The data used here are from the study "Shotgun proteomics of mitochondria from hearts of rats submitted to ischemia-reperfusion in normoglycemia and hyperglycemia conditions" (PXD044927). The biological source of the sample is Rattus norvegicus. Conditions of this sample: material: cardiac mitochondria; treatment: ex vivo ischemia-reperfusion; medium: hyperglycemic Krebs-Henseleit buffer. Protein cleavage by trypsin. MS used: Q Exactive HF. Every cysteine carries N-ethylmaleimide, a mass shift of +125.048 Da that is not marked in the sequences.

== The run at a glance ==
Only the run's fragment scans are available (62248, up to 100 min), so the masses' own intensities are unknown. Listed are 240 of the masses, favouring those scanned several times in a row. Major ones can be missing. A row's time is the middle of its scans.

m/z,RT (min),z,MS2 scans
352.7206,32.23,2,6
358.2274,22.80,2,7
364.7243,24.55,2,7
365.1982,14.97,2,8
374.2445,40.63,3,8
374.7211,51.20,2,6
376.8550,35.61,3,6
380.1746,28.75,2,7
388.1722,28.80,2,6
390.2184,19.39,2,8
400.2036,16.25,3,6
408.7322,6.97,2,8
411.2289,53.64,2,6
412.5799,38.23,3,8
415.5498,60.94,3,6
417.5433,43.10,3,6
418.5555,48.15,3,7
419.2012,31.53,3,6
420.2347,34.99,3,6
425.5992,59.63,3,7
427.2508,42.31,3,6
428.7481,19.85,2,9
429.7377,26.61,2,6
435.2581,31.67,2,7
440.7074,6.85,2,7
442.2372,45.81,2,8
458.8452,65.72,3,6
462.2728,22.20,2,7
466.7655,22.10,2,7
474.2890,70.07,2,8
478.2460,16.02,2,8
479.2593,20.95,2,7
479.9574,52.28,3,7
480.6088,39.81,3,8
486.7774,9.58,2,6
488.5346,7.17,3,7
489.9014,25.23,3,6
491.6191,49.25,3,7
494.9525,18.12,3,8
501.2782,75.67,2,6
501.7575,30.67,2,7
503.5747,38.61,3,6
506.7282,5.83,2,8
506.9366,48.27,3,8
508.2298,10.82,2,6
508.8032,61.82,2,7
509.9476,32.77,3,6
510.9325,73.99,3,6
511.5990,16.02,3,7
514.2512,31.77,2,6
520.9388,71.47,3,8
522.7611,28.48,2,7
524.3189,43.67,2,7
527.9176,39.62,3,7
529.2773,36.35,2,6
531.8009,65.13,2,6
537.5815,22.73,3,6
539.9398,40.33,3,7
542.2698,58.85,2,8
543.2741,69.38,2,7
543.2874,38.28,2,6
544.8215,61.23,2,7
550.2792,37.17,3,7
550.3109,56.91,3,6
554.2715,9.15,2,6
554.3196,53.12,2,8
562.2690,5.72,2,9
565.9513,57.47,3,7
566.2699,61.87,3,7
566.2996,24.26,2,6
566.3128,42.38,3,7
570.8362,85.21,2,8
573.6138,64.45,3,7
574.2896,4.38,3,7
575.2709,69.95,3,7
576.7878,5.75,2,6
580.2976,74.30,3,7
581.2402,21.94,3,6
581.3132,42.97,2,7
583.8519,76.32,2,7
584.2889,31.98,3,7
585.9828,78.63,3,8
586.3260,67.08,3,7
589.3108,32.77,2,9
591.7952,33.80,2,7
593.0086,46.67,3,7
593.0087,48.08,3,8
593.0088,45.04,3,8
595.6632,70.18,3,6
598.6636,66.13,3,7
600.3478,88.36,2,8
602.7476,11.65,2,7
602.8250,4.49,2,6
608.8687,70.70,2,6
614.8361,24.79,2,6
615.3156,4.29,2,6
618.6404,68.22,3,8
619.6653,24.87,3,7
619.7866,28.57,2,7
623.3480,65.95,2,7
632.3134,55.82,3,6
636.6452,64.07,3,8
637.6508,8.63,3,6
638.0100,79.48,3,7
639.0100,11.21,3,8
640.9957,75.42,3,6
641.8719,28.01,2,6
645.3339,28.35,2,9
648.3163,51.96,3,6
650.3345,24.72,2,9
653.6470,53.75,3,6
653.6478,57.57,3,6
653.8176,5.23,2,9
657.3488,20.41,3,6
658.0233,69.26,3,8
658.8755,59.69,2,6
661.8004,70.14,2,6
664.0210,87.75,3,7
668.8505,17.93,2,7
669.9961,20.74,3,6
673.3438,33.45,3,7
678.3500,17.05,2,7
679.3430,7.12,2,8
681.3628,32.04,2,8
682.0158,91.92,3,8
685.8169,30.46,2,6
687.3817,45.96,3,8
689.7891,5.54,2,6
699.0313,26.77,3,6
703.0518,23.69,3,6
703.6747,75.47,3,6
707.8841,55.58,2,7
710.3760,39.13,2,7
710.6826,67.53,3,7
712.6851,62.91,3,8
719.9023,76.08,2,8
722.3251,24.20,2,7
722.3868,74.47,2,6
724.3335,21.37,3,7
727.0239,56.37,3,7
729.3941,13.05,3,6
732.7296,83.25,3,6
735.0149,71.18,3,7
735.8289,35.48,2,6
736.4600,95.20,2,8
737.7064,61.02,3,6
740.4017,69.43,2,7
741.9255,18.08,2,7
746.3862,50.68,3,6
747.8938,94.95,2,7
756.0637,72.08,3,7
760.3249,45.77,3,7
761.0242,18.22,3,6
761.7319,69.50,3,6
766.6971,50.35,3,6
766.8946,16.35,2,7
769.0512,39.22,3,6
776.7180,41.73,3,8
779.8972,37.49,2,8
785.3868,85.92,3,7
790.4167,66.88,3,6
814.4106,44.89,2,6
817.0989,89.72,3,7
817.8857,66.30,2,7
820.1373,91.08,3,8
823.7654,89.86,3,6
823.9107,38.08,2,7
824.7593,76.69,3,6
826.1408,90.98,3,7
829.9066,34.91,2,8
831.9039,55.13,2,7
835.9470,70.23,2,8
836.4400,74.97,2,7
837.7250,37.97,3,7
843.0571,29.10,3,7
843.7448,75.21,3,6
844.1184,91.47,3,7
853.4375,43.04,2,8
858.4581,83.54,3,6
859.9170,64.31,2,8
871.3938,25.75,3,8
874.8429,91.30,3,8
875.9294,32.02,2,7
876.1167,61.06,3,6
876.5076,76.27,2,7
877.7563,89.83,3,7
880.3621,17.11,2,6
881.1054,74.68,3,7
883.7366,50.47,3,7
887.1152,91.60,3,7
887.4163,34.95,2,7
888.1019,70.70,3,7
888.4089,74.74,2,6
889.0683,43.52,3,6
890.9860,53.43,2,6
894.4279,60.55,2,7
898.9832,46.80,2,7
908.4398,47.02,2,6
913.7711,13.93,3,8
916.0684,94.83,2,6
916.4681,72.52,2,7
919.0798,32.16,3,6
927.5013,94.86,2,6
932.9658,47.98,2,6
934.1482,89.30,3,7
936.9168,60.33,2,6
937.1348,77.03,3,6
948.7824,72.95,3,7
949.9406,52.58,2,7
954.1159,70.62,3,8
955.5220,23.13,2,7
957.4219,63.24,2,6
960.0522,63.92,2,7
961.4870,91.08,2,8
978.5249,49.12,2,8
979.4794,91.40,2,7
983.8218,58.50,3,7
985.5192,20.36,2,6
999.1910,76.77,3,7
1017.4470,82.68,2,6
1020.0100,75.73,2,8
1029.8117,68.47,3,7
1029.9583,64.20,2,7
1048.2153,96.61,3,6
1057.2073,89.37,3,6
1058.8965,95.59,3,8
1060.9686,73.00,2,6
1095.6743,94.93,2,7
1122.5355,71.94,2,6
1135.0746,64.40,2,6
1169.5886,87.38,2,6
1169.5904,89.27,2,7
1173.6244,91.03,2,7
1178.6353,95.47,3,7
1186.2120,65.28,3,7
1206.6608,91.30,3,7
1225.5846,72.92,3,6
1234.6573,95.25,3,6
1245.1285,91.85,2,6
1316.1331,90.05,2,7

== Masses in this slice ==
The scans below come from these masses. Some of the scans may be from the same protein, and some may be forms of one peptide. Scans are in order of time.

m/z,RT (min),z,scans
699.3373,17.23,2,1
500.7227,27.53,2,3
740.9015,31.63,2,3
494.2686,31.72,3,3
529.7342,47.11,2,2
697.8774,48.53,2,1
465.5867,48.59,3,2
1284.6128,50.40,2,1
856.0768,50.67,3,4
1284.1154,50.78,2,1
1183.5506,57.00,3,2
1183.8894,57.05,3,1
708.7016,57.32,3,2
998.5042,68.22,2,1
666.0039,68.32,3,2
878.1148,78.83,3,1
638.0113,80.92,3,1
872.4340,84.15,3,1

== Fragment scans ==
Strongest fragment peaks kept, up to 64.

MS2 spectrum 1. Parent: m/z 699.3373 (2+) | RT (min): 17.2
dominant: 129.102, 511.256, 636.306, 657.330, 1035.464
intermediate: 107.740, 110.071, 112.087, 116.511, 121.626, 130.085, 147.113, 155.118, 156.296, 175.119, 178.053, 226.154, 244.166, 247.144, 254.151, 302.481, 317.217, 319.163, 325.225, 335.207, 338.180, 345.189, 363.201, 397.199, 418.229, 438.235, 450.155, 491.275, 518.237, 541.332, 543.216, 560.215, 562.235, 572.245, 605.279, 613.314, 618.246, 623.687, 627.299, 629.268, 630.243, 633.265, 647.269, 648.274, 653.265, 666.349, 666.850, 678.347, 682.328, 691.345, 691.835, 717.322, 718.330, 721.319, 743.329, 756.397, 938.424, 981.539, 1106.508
Identified fragments: 129.102 y1-H2O; 130.085 y1-NH3; 147.113 y1; 319.163 y3; 335.207 a3; 345.189 b3-H2O; 363.201 b3; 418.229 y4; 518.237 y10 2+; 718.330 y7; 938.424 y9; 1035.464 y10; 1106.508 y11
Hits:
- KYAPGYNADVGDK (99%)

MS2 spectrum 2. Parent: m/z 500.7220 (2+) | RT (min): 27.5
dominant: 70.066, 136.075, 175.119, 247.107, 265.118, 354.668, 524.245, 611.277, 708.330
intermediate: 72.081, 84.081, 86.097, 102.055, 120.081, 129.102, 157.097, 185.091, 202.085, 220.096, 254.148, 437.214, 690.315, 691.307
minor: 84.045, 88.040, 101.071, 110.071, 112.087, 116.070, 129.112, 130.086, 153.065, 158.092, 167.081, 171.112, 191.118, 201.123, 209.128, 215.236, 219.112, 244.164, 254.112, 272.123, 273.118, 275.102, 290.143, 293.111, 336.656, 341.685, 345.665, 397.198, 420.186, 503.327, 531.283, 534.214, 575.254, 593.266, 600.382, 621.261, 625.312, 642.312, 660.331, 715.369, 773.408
Identified fragments: 70.066 immonium P; 84.045 immonium E-H2O; 88.040 immonium D; 102.055 a1; 112.087 immonium R-NH3; 120.081 immonium F; 129.112 immonium R; 136.075 immonium Y; 157.097 PS-CO internal; 158.092 y1-NH3; 167.081 PS-H2O internal; 175.119 y1; 185.091 PS internal; 254.112 y4-NH3 2+; 265.118 a2; 272.123 PSS internal; 273.118 y2-NH3; 275.102 b2-H2O; 290.143 y2; 293.111 b2; 345.665 y6-H2O 2+; 354.668 y6 2+; 420.186 y3-NH3; 437.214 y3; 524.245 y4; 534.214 PSSFD internal; 593.266 y5-H2O; 611.277 y5; 690.315 y6-H2O; 691.307 y6-NH3; 708.330 y6
Hits:
- EYPSSFDR (99%)

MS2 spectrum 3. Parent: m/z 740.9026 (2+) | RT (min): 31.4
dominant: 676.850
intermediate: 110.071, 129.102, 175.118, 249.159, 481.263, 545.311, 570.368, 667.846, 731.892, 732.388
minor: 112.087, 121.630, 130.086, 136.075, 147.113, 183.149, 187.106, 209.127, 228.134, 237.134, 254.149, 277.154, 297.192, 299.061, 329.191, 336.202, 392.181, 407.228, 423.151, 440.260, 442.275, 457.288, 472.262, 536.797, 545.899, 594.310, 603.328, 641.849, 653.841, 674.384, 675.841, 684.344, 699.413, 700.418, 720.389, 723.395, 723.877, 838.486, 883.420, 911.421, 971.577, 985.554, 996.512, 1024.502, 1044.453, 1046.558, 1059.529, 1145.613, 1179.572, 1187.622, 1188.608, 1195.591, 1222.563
Identified fragments: 112.087 immonium R-NH3; 129.102 y1-H2O; 130.086 y1-NH3; 136.075 immonium Y; 147.113 y1; 249.159 a2; 277.154 b2; 392.181 b3; 440.260 y4-NH3; 457.288 y4; 536.797 y9-NH3 2+; 545.311 y9 2+; 570.368 y5; 594.310 y10-NH3 2+; 667.846 b11 2+; 675.841 y11-NH3 2+; 699.413 y6; 731.892 p-H2O 2+; 732.388 p-NH3 2+; 838.486 y7-NH3; 911.421 b7; 985.554 y8-NH3; 996.512 a8; 1024.502 b8; 1187.622 y10-NH3
Hits:
- IYDSFRELPGRK (99%)

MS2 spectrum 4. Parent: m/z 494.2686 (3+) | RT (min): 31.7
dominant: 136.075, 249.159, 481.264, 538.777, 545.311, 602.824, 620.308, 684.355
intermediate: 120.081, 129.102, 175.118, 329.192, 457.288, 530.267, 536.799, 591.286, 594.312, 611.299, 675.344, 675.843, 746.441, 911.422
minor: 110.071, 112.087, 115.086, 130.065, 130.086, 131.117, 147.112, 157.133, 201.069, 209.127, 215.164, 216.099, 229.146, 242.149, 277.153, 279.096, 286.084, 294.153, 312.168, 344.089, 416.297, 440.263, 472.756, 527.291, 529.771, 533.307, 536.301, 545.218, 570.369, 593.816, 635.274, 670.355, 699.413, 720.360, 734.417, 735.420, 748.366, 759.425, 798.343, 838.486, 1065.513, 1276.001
Same neutral mass as scan 3, at another charge and at about the same time. Shared peaks include scan 3's b2, b7, y1, y4, y5, y6 and y9 2+.
Identified fragments: 112.087 immonium R-NH3; 120.081 immonium F; 129.102 y1-H2O; 130.086 y1-NH3; 136.075 immonium Y; 147.112 y1; 229.146 y4 2+; 249.159 a2; 277.153 b2; 279.096 YD internal; 440.263 y4-NH3; 457.288 y4; 536.301 y9-H2O 2+; 536.799 y9-NH3 2+; 545.311 y9 2+; 570.369 y5; 593.816 y10-H2O 2+; 594.312 y10-NH3 2+; 602.824 y10 2+; 675.344 y11-H2O 2+; 675.843 y11-NH3 2+; 684.355 y11 2+; 699.413 y6; 838.486 y7-NH3; 911.422 b7
Hits:
- IYDSFRELPGRK (99%)

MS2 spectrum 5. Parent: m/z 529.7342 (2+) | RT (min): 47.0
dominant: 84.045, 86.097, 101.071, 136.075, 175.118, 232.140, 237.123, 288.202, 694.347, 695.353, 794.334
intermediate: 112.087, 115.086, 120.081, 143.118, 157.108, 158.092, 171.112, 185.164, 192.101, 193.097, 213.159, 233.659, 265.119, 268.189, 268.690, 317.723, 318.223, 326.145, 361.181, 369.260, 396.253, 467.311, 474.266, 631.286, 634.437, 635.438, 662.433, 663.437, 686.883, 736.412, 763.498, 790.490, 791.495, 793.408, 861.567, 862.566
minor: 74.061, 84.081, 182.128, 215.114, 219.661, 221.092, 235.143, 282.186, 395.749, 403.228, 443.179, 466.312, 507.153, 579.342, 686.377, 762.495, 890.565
Identified fragments: 74.061 a1; 86.097 immonium L/I; 112.087 immonium R-NH3; 136.075 immonium Y; 157.108 y1-H2O; 158.092 y1-NH3; 175.118 y1; 237.123 a2; 265.119 b2; 288.202 y2; 403.228 y3; 507.153 YCD internal; 631.286 y4
Hits:
- TYYCDLR (99%)

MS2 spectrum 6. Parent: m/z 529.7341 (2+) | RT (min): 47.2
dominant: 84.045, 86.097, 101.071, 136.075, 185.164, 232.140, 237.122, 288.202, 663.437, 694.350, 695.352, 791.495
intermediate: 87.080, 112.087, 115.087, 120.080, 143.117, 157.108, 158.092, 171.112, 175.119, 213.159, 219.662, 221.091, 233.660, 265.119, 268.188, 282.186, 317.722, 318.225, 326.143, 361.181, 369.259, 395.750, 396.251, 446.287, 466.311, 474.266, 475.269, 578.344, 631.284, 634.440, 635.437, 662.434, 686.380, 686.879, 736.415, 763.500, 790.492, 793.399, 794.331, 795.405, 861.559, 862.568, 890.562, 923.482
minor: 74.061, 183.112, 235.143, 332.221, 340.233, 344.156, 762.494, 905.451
The same precursor as scan 5 and at about the same time. The peaks in common include scan 5's b2, y1, y2 and y4.
Identified fragments: 74.061 a1; 86.097 immonium L/I; 112.087 immonium R-NH3; 136.075 immonium Y; 157.108 y1-H2O; 158.092 y1-NH3; 175.119 y1; 237.122 a2; 265.119 b2; 288.202 y2; 631.284 y4
Hits:
- TYYCDLR (90%)

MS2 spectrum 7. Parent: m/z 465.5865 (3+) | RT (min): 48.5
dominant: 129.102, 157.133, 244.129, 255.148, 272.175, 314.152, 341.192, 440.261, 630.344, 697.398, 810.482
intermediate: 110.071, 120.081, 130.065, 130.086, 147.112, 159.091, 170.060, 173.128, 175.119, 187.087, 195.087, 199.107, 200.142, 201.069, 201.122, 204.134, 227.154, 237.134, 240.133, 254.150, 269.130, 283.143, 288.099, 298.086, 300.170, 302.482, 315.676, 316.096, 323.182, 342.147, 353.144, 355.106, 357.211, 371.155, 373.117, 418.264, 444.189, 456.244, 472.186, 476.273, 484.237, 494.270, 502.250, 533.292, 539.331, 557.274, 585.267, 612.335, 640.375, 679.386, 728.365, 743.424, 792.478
Identified fragments: 110.071 immonium H; 129.102 y1-H2O; 130.086 y1-NH3; 147.112 y1; 204.134 y2; 244.129 SGV internal; 314.152 a2; 323.182 y3-H2O; 341.192 y3; 342.147 b2; 355.106 CSG-H2O internal; 357.211 SGVL internal; 373.117 CSG internal; 440.261 y4; 472.186 CSGV internal; 539.331 y5; 557.274 a5; 585.267 b5; 640.375 y6; 679.386 y7-H2O; 697.398 y7; 792.478 y8-H2O; 810.482 y8
Hits:
- LCSGVLGTVVHGK (99%)

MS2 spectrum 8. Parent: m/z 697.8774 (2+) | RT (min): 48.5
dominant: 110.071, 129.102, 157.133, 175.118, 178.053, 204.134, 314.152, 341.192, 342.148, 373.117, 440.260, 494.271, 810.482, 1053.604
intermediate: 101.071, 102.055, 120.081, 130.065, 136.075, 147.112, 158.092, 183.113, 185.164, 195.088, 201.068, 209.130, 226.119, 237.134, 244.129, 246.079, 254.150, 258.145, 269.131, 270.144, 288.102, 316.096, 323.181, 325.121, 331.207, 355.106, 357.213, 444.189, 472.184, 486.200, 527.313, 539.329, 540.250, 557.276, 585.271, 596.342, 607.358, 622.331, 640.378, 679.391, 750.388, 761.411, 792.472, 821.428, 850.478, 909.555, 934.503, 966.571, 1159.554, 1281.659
Same neutral mass as scan 7, in a different charge state and at about the same time. The peaks in common include scan 7's b5, y1, y2, y3, y4, y5, y6 and y8.
Identified fragments: 110.071 immonium H; 129.102 y1-H2O; 147.112 y1; 195.088 HG internal; 204.134 y2; 226.119 SGV-H2O internal; 237.134 VH internal; 244.129 SGV internal; 258.145 GTV internal; 288.102 CS-CO internal; 314.152 a2; 316.096 CS internal; 323.181 y3-H2O; 341.192 y3; 342.148 b2; 355.106 CSG-H2O internal; 357.213 SGVL internal; 373.117 CSG internal; 440.260 y4; 472.184 CSGV internal; 486.200 b4; 539.329 y5; 557.276 a5; 585.271 b5; 640.378 y6; 679.391 y7-H2O; 792.472 y8-H2O; 810.482 y8; 909.555 y9; 966.571 y10; 1053.604 y11; 1281.659 y12
Hits:
- LCSGVLGTVVHGK (99%)
Probable co-eluting peptide: LAKVDATEESDLAQQYGVR, charge 3, m/z 698.36; its peaks: 175.118 y1; 331.207 y3; 494.271 y4; 622.331 y5; 750.388 y6; 821.428 y7; 934.503 y8

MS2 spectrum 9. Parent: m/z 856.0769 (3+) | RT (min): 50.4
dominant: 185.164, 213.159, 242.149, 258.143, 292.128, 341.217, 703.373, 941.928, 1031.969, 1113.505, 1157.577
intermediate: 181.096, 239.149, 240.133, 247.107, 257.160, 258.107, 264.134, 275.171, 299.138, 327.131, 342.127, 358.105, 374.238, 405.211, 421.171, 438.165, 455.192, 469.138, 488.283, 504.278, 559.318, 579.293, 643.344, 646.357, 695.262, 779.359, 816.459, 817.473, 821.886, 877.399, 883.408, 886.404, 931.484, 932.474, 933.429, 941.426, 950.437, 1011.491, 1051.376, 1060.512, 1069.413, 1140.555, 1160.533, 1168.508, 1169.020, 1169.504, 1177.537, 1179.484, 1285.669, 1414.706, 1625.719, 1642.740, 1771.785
Identified fragments: 185.164 a2; 213.159 b2; 242.149 LQ internal; 257.160 y2-H2O; 258.107 QE internal; 258.143 y2-NH3; 264.134 QY-CO internal; 275.171 y2; 292.128 QY internal; 299.138 YY-CO internal; 327.131 YY internal; 341.217 b3; 342.127 PED internal; 358.105 EC internal; 374.238 y3; 405.211 LQY internal; 421.171 YQE internal; 455.192 QYY internal; 488.283 y4; 504.278 b4; 559.318 y5; 579.293 y11 2+; 643.344 y12 2+; 646.357 y6; 703.373 y7; 816.459 y8; 821.886 y14 2+; 877.399 y15-H2O 2+; 886.404 y15 2+; 931.484 y9; 941.426 y16-H2O 2+; 941.928 y16-NH3 2+; 950.437 y16 2+; 1031.969 y17 2+; 1060.512 y10; 1113.505 y18 2+; 1140.555 y11-NH3; 1157.577 y11; 1168.508 y19-H2O 2+; 1169.020 y19-NH3 2+; 1177.537 y19 2+; 1285.669 y12; 1414.706 y13; 1625.719 y14-NH3
Hits:
- VLQYYQECEKPEDLGSANVQK (99%)

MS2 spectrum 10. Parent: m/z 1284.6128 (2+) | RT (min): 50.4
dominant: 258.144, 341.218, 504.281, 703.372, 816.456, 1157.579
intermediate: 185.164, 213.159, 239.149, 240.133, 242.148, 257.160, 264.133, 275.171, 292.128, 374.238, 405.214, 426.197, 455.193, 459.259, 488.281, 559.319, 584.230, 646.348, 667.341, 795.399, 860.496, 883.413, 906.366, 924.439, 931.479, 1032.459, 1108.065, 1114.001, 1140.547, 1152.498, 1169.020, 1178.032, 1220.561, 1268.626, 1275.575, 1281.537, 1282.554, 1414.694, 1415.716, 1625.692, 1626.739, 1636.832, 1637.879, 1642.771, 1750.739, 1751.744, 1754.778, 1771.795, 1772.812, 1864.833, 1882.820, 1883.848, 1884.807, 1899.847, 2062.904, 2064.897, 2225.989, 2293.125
Identified fragments: 185.164 a2; 213.159 b2; 242.148 LQ internal; 257.160 y2-H2O; 258.144 y2-NH3; 264.133 QY-CO internal; 275.171 y2; 292.128 QY internal; 341.218 b3; 374.238 y3; 405.214 LQY internal; 455.193 QYY internal; 488.281 y4; 504.281 b4; 559.319 y5; 584.230 YYQE internal; 646.348 y6; 667.341 b5; 703.372 y7; 795.399 b6; 816.456 y8; 924.439 b7; 931.479 y9; 1140.547 y11-NH3; 1152.498 b8; 1157.579 y11; 1169.020 y19-NH3 2+; 1268.626 y12-NH3; 1281.537 b9; 1414.694 y13; 1642.771 y14; 1750.739 b13; 1751.744 b13 13C; 1754.778 y15-NH3; 1771.795 y15; 1772.812 y15 13C; 1882.820 y16-NH3; 1899.847 y16; 2062.904 y17; 2225.989 y18
Hits:
- VLQYYQECEKPEDLGSANVQK at M+2 (99%)

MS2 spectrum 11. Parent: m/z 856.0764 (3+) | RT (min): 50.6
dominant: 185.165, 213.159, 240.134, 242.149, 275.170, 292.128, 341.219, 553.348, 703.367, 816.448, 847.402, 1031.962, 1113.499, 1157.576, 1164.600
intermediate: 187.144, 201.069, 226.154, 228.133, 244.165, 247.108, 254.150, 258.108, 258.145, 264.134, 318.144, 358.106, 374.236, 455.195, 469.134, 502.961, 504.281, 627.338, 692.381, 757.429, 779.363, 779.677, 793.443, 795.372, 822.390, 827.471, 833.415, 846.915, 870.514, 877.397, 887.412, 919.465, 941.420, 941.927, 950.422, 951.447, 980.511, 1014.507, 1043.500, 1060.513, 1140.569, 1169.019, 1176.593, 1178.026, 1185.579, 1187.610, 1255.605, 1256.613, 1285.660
The same precursor as scan 9 and at about the same time. The peaks in common include that scan's y7, y8, y10, y11, y12, y16 2+, y17 2+ and y18 2+.
Identified fragments: 185.165 a2; 213.159 b2; 226.154 KP internal; 228.133 VQ internal; 242.149 LQ internal; 258.108 QE internal; 258.145 y2-NH3; 264.134 QY-CO internal; 275.170 y2; 292.128 QY internal; 341.219 b3; 358.106 EC internal; 374.236 y3; 504.281 b4; 703.367 y7; 816.448 y8; 877.397 y15-H2O 2+; 941.420 y16-H2O 2+; 941.927 y16-NH3 2+; 950.422 y16 2+; 1031.962 y17 2+; 1043.500 y10-NH3; 1060.513 y10; 1113.499 y18 2+; 1140.569 y11-NH3; 1157.576 y11; 1169.019 y19-NH3 2+; 1285.660 y12
Hits:
- VLQYYQECEKPEDLGSANVQK (99%)

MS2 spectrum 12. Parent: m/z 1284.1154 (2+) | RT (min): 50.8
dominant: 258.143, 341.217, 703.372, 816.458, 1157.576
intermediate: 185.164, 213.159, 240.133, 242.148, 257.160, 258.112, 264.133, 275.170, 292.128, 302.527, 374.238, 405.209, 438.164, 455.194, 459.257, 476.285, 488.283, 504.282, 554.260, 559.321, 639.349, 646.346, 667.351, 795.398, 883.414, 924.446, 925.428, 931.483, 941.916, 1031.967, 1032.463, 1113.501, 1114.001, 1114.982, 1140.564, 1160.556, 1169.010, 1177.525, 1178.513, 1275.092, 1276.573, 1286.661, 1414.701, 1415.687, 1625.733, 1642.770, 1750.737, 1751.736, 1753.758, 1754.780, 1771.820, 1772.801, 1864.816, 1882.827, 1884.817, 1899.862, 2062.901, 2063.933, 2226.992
Identified fragments: 185.164 a2; 213.159 b2; 242.148 LQ internal; 257.160 y2-H2O; 258.143 y2-NH3; 264.133 QY-CO internal; 275.170 y2; 292.128 QY internal; 341.217 b3; 374.238 y3; 405.209 LQY internal; 455.194 QYY internal; 476.285 a4; 488.283 y4; 504.282 b4; 559.321 y5; 639.349 a5; 646.346 y6; 667.351 b5; 703.372 y7; 795.398 b6; 816.458 y8; 924.446 b7; 931.483 y9; 941.916 y16-NH3 2+; 1031.967 y17 2+; 1032.463 y17 2+ 13C; 1113.501 y18 2+; 1114.001 y18 2+ 13C; 1140.564 y11-NH3; 1157.576 y11; 1169.010 y19-NH3 2+; 1177.525 y19 2+; 1275.092 p-NH3 2+; 1414.701 y13; 1625.733 y14-NH3; 1642.770 y14; 1750.737 b13; 1751.736 b13 13C; 1754.780 y15-NH3; 1771.820 y15; 1882.827 y16-NH3; 1899.862 y16; 2062.901 y17
Hits:
- VLQYYQECEKPEDLGSANVQK at M+1 (99%)

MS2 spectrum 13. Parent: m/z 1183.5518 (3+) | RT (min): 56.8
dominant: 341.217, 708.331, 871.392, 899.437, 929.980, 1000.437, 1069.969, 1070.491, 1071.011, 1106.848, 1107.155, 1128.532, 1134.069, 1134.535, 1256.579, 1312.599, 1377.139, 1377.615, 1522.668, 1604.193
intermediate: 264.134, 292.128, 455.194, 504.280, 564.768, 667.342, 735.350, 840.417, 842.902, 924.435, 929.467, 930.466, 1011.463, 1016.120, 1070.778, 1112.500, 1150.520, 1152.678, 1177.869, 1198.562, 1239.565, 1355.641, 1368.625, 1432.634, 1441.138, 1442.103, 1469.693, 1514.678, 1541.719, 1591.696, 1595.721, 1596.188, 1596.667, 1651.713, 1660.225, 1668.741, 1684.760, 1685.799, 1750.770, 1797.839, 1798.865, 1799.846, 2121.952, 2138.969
Identified fragments: 264.134 QY-CO internal; 292.128 QY internal; 341.217 b3; 455.194 QYY internal; 504.280 b4; 564.768 y9 2+; 667.342 b5; 708.331 y6; 735.350 y12 2+; 842.902 y15 2+; 871.392 y7; 899.437 y16 2+; 924.435 b7; 1000.437 y8; 1112.500 y27 3+; 1128.532 y9; 1134.069 y20 2+; 1198.562 y21 2+; 1239.565 y10-NH3; 1256.579 y10; 1312.599 y22 2+; 1355.641 y11; 1368.625 y23-NH3 2+; 1377.139 y23 2+; 1432.634 y24-NH3 2+; 1441.138 y24 2+; 1469.693 y12; 1522.668 y25 2+; 1595.721 y26-NH3 2+; 1604.193 y26 2+; 1684.760 y15; 1750.770 b13; 2121.952 y19-NH3; 2138.969 y19
Hits:
- VLQYYQECEKPEDLGSANVQKEYPSSFDR at M+1 (99%)

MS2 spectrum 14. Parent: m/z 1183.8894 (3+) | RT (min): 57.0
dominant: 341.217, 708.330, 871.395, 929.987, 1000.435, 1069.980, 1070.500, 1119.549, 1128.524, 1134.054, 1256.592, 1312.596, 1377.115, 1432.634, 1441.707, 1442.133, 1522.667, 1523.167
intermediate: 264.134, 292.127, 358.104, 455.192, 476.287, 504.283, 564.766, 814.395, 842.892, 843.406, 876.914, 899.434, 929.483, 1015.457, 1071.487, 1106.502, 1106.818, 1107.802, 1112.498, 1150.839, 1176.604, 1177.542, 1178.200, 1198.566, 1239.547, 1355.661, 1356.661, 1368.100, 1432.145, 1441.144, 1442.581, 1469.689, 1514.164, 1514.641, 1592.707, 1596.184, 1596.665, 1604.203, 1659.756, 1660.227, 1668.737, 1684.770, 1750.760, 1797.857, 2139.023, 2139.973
Identified fragments: 264.134 QY-CO internal; 292.127 QY internal; 341.217 b3; 358.104 EC internal; 455.192 QYY internal; 476.287 a4; 504.283 b4; 564.766 y9 2+; 708.330 y6; 814.395 y14 2+; 842.892 y15 2+; 871.395 y7; 899.434 y16 2+; 1000.435 y8; 1112.498 y27 3+; 1128.524 y9; 1134.054 y20 2+; 1177.542 p-NH3 3+; 1198.566 y21 2+; 1239.547 y10-NH3; 1256.592 y10; 1312.596 y22 2+; 1355.661 y11; 1356.661 y11 13C; 1368.100 y23-H2O 2+; 1377.115 y23 2+; 1432.145 y24-H2O 2+; 1432.634 y24-NH3 2+; 1441.144 y24 2+; 1469.689 y12; 1514.164 y25-NH3 2+; 1522.667 y25 2+; 1523.167 y25 2+ 13C; 1604.203 y26 2+; 1659.756 y27-NH3 2+; 1684.770 y15; 1750.760 b13; 1797.857 y16; 2139.023 y19
Hits:
- VLQYYQECEKPEDLGSANVQKEYPSSFDR at M+2 (99%)

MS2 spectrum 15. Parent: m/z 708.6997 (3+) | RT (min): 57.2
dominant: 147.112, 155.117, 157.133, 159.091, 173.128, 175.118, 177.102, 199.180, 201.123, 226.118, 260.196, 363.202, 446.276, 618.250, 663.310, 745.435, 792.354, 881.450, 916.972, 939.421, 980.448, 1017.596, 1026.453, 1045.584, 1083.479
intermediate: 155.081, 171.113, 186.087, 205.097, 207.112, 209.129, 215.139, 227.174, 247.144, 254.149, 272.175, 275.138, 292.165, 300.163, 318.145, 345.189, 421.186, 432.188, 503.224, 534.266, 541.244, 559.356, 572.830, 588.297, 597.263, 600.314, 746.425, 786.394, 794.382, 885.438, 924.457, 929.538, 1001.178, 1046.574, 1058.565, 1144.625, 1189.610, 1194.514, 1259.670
Compared with scan 1, the neutral mass is about 726.42 Da heavier. Shared peaks include scan 1's b3 and y1. Shifted by that mass, divided by the ion's charge: scan 1's y3 to 1045.584 (y8 here), y10 2+ to 881.450 (y15 2+ here).
Identified fragments: 147.112 y1; 159.091 immonium W; 226.118 APG internal; 260.196 y2; 275.138 b2-NH3; 292.165 b2; 318.145 PGY internal; 345.189 b3-H2O; 363.202 b3; 432.188 PGYN internal; 446.276 y3; 503.224 PGYNA internal; 559.356 y4; 572.830 y9 2+; 618.250 PGYNAD internal; 663.310 b6-NH3; 745.435 y5; 794.382 b7; 881.450 y15 2+; 916.972 y16 2+; 980.448 b9; 1045.584 y8; 1259.670 y10
Hits:
- KYAPGYNADVGDKWIWLK (99%)

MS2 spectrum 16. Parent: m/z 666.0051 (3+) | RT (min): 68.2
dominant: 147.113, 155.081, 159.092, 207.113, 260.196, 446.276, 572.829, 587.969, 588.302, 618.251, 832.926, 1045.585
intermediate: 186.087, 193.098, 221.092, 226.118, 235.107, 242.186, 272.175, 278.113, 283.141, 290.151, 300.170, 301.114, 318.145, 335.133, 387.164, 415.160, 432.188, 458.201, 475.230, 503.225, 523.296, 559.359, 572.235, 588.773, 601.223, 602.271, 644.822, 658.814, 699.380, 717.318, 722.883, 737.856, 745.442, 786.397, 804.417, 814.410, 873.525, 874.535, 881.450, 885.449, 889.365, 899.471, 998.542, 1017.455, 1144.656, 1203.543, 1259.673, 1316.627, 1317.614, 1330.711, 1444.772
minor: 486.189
Against scan 15, this peptide measures about 128.08 Da lighter. The peaks in common include scan 15's y2, y3, y4, y5, y8, y9 2+, y10 and y15 2+.
Identified fragments: 147.113 y1; 155.081 PG internal; 159.092 immonium W; 186.087 NA internal; 193.098 GY-CO internal; 207.113 a2; 221.092 GY internal; 226.118 APG internal; 235.107 b2; 242.186 y2-H2O; 260.196 y2; 272.175 WI-CO internal; 278.113 YN internal; 300.170 WI internal; 301.114 NAD internal; 318.145 PGY internal; 335.133 GYN internal; 432.188 PGYN internal; 446.276 y3; 503.225 PGYNA internal; 523.296 y8 2+; 559.359 y4; 572.829 y9 2+; 587.969 y15 3+; 588.302 y15 3+ 13C; 618.251 PGYNAD internal; 722.883 y12 2+; 745.442 y5; 804.417 y13 2+; 832.926 y14 2+; 873.525 y6; 874.535 y6 13C; 881.450 y15 2+; 1045.585 y8; 1144.656 y9; 1259.673 y10; 1330.711 y11; 1444.772 y12
Hits:
- YAPGYNADVGDKWIWLK (99%)

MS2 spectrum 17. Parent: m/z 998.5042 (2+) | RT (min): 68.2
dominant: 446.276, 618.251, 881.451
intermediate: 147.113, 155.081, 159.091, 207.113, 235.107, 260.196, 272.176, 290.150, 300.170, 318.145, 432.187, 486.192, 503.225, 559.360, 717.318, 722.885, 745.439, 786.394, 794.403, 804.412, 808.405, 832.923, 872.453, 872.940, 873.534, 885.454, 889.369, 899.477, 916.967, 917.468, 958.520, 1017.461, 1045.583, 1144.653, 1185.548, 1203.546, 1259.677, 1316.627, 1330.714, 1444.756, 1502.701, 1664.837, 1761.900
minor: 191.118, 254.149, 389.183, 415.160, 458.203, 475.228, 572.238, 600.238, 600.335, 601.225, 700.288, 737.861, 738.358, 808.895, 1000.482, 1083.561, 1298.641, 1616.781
The same neutral mass as scan 16, at another charge and at about the same time. The peaks in common include scan 16's y9, y10, y11, y12, y12 2+, y13 2+, y14 2+ and y15 2+.
Identified fragments: 147.113 y1; 155.081 PG internal; 159.091 immonium W; 207.113 a2; 235.107 b2; 260.196 y2; 272.176 WI-CO internal; 300.170 WI internal; 318.145 PGY internal; 389.183 b4; 432.187 PGYN internal; 446.276 y3; 503.225 PGYNA internal; 559.360 y4; 618.251 PGYNAD internal; 722.885 y12 2+; 745.439 y5; 804.412 y13 2+; 832.923 y14 2+; 872.453 y15-H2O 2+; 872.940 y15-NH3 2+; 873.534 y6; 881.451 y15 2+; 916.967 y16 2+; 917.468 y16 2+ 13C; 1045.583 y8; 1144.653 y9; 1259.677 y10; 1330.714 y11; 1444.756 y12; 1664.837 y14; 1761.900 y15
Hits:
- YAPGYNADVGDKWIWLK (99%)

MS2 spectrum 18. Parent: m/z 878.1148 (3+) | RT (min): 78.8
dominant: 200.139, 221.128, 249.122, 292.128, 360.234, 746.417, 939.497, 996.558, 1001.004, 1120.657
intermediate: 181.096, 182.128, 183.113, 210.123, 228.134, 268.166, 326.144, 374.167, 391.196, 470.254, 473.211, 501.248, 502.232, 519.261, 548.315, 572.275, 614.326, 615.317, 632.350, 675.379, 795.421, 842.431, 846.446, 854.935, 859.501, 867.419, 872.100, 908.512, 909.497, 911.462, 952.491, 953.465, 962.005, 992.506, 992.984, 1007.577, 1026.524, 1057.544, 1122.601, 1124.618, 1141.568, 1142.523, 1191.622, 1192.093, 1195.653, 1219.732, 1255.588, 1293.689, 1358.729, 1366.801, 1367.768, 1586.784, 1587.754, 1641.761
Identified fragments: 200.139 a2; 210.123 b2-H2O; 228.134 b2; 268.166 LPG internal; 292.128 YQ internal; 360.234 y3; 374.167 b3-NH3; 391.196 b3; 501.248 b4-H2O; 502.232 b4-NH3; 519.261 b4; 614.326 b5-H2O; 615.317 b5-NH3; 632.350 b5; 675.379 y6; 746.417 y7; 859.501 y8; 867.419 y14 2+; 872.100 p-H2O 3+; 952.491 y16 2+; 992.506 y17-NH3 2+; 996.558 y9; 1001.004 y17 2+; 1057.544 y18 2+; 1124.618 y10; 1195.653 y11; 1358.729 y12; 1586.784 y13
Hits:
- QVYQLPGLFCYAQHIASIDGKR (99%)
Probable co-eluting peptide: GM[Oxidation]GGAFVLVLYDEIKK, charge 2, m/z 878.47; its peaks: 795.421 y6; 908.512 y7; 1007.577 y8; 1120.657 y9; 1219.732 y10; 1366.801 y11

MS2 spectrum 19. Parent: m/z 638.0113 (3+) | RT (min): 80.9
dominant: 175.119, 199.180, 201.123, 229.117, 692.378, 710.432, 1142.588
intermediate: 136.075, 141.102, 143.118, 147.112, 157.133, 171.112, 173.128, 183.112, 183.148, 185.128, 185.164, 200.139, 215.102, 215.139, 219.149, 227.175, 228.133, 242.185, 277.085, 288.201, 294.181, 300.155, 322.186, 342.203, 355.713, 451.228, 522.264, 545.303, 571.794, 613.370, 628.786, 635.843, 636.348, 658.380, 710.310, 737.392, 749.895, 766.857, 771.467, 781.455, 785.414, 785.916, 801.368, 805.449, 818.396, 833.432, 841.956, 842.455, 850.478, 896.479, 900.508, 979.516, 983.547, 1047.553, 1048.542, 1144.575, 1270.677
Identified fragments: 136.075 immonium Y; 175.119 y1; 200.139 a2; 228.133 b2; 288.201 y2; 294.181 PPV internal; 342.203 VEL internal; 355.713 y6 2+; 613.370 y5; 710.432 y6; 781.455 y7; 785.916 y14 2+; 801.368 b7-NH3; 818.396 b7; 896.479 y8
Hits:
- NINEYLAVVDAPPVELR (98%)

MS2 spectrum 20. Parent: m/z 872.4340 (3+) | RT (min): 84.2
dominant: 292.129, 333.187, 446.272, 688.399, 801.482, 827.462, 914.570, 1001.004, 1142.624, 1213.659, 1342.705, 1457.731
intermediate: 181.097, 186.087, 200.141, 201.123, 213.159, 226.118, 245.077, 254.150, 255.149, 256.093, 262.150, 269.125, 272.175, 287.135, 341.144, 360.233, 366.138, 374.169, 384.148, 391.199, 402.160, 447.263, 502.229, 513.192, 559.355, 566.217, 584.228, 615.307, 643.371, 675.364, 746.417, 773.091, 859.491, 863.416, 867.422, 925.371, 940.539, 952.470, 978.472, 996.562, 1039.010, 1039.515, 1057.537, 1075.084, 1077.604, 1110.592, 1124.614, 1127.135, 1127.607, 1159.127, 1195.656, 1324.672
Against scan 18, the neutral mass is about 17.04 Da lighter. Recurring here: that scan's y8, y9, y10, y11, y14 2+, y16 2+, y17 2+ and y18 2+. Moved by the same mass: scan 18's b4 to 502.229, b5 to 615.307.
Identified fragments: 360.233 y3; 374.169 b3; 502.229 b4; 615.307 b5; 746.417 y7; 859.491 y8; 867.422 y14 2+; 952.470 y16 2+; 996.562 y9; 1001.004 y17 2+; 1057.537 y18 2+; 1124.614 y10; 1195.656 y11
Hits:
- [Gln->pyro-Glu]-QVYQLPGLFCYAQHIASIDGKR (90%)

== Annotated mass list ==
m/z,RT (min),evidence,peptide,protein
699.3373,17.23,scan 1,KYAPGYNADVGDK,Ndufa10
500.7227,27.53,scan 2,EYPSSFDR,Mtch2
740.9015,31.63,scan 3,IYDSFRELPGRK,Ndufa10
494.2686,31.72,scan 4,IYDSFRELPGRK,Ndufa10
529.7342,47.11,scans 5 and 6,TYYCDLR,Mtch2
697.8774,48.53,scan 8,LCSGVLGTVVHGK,Mtch2
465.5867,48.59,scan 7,LCSGVLGTVVHGK,Mtch2
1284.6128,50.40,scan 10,VLQYYQECEKPEDLGSANVQK at M+2,Mtch2
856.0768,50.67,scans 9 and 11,VLQYYQECEKPEDLGSANVQK,Mtch2
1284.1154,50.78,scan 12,VLQYYQECEKPEDLGSANVQK at M+1,Mtch2
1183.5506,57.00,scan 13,VLQYYQECEKPEDLGSANVQKEYPSSFDR at M+1,Mtch2
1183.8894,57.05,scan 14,VLQYYQECEKPEDLGSANVQKEYPSSFDR at M+2,Mtch2
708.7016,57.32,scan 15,KYAPGYNADVGDKWIWLK,Ndufa10
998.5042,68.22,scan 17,YAPGYNADVGDKWIWLK,Ndufa10
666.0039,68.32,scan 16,YAPGYNADVGDKWIWLK,Ndufa10
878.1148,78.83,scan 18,QVYQLPGLFCYAQHIASIDGKR,Mtch2
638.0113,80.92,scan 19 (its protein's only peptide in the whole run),NINEYLAVVDAPPVELR,Foxred1 (rests on one peptide)
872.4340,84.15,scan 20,[Gln->pyro-Glu]-QVYQLPGLFCYAQHIASIDGKR,Mtch2

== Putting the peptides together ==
- Scans 1, 3, 4, 15, 16 and 17: 4 peptides of NADH dehydrogenase [ubiquinone] 1 alpha subcomplex subunit 10, mitochondrial (Ndufa10, Q561S0). These scans cover residues 327-355 of its 355 residues.
- Scans 2, 5, 6, 7, 8, 9, 10, 11, 12, 13, 14, 18 and 20: 6 peptides of Mitochondrial carrier 2 (Mtch2, A0A8I6AK45). These scans cover residues 165-186, 196-237 and 412-418 of its 421 residues.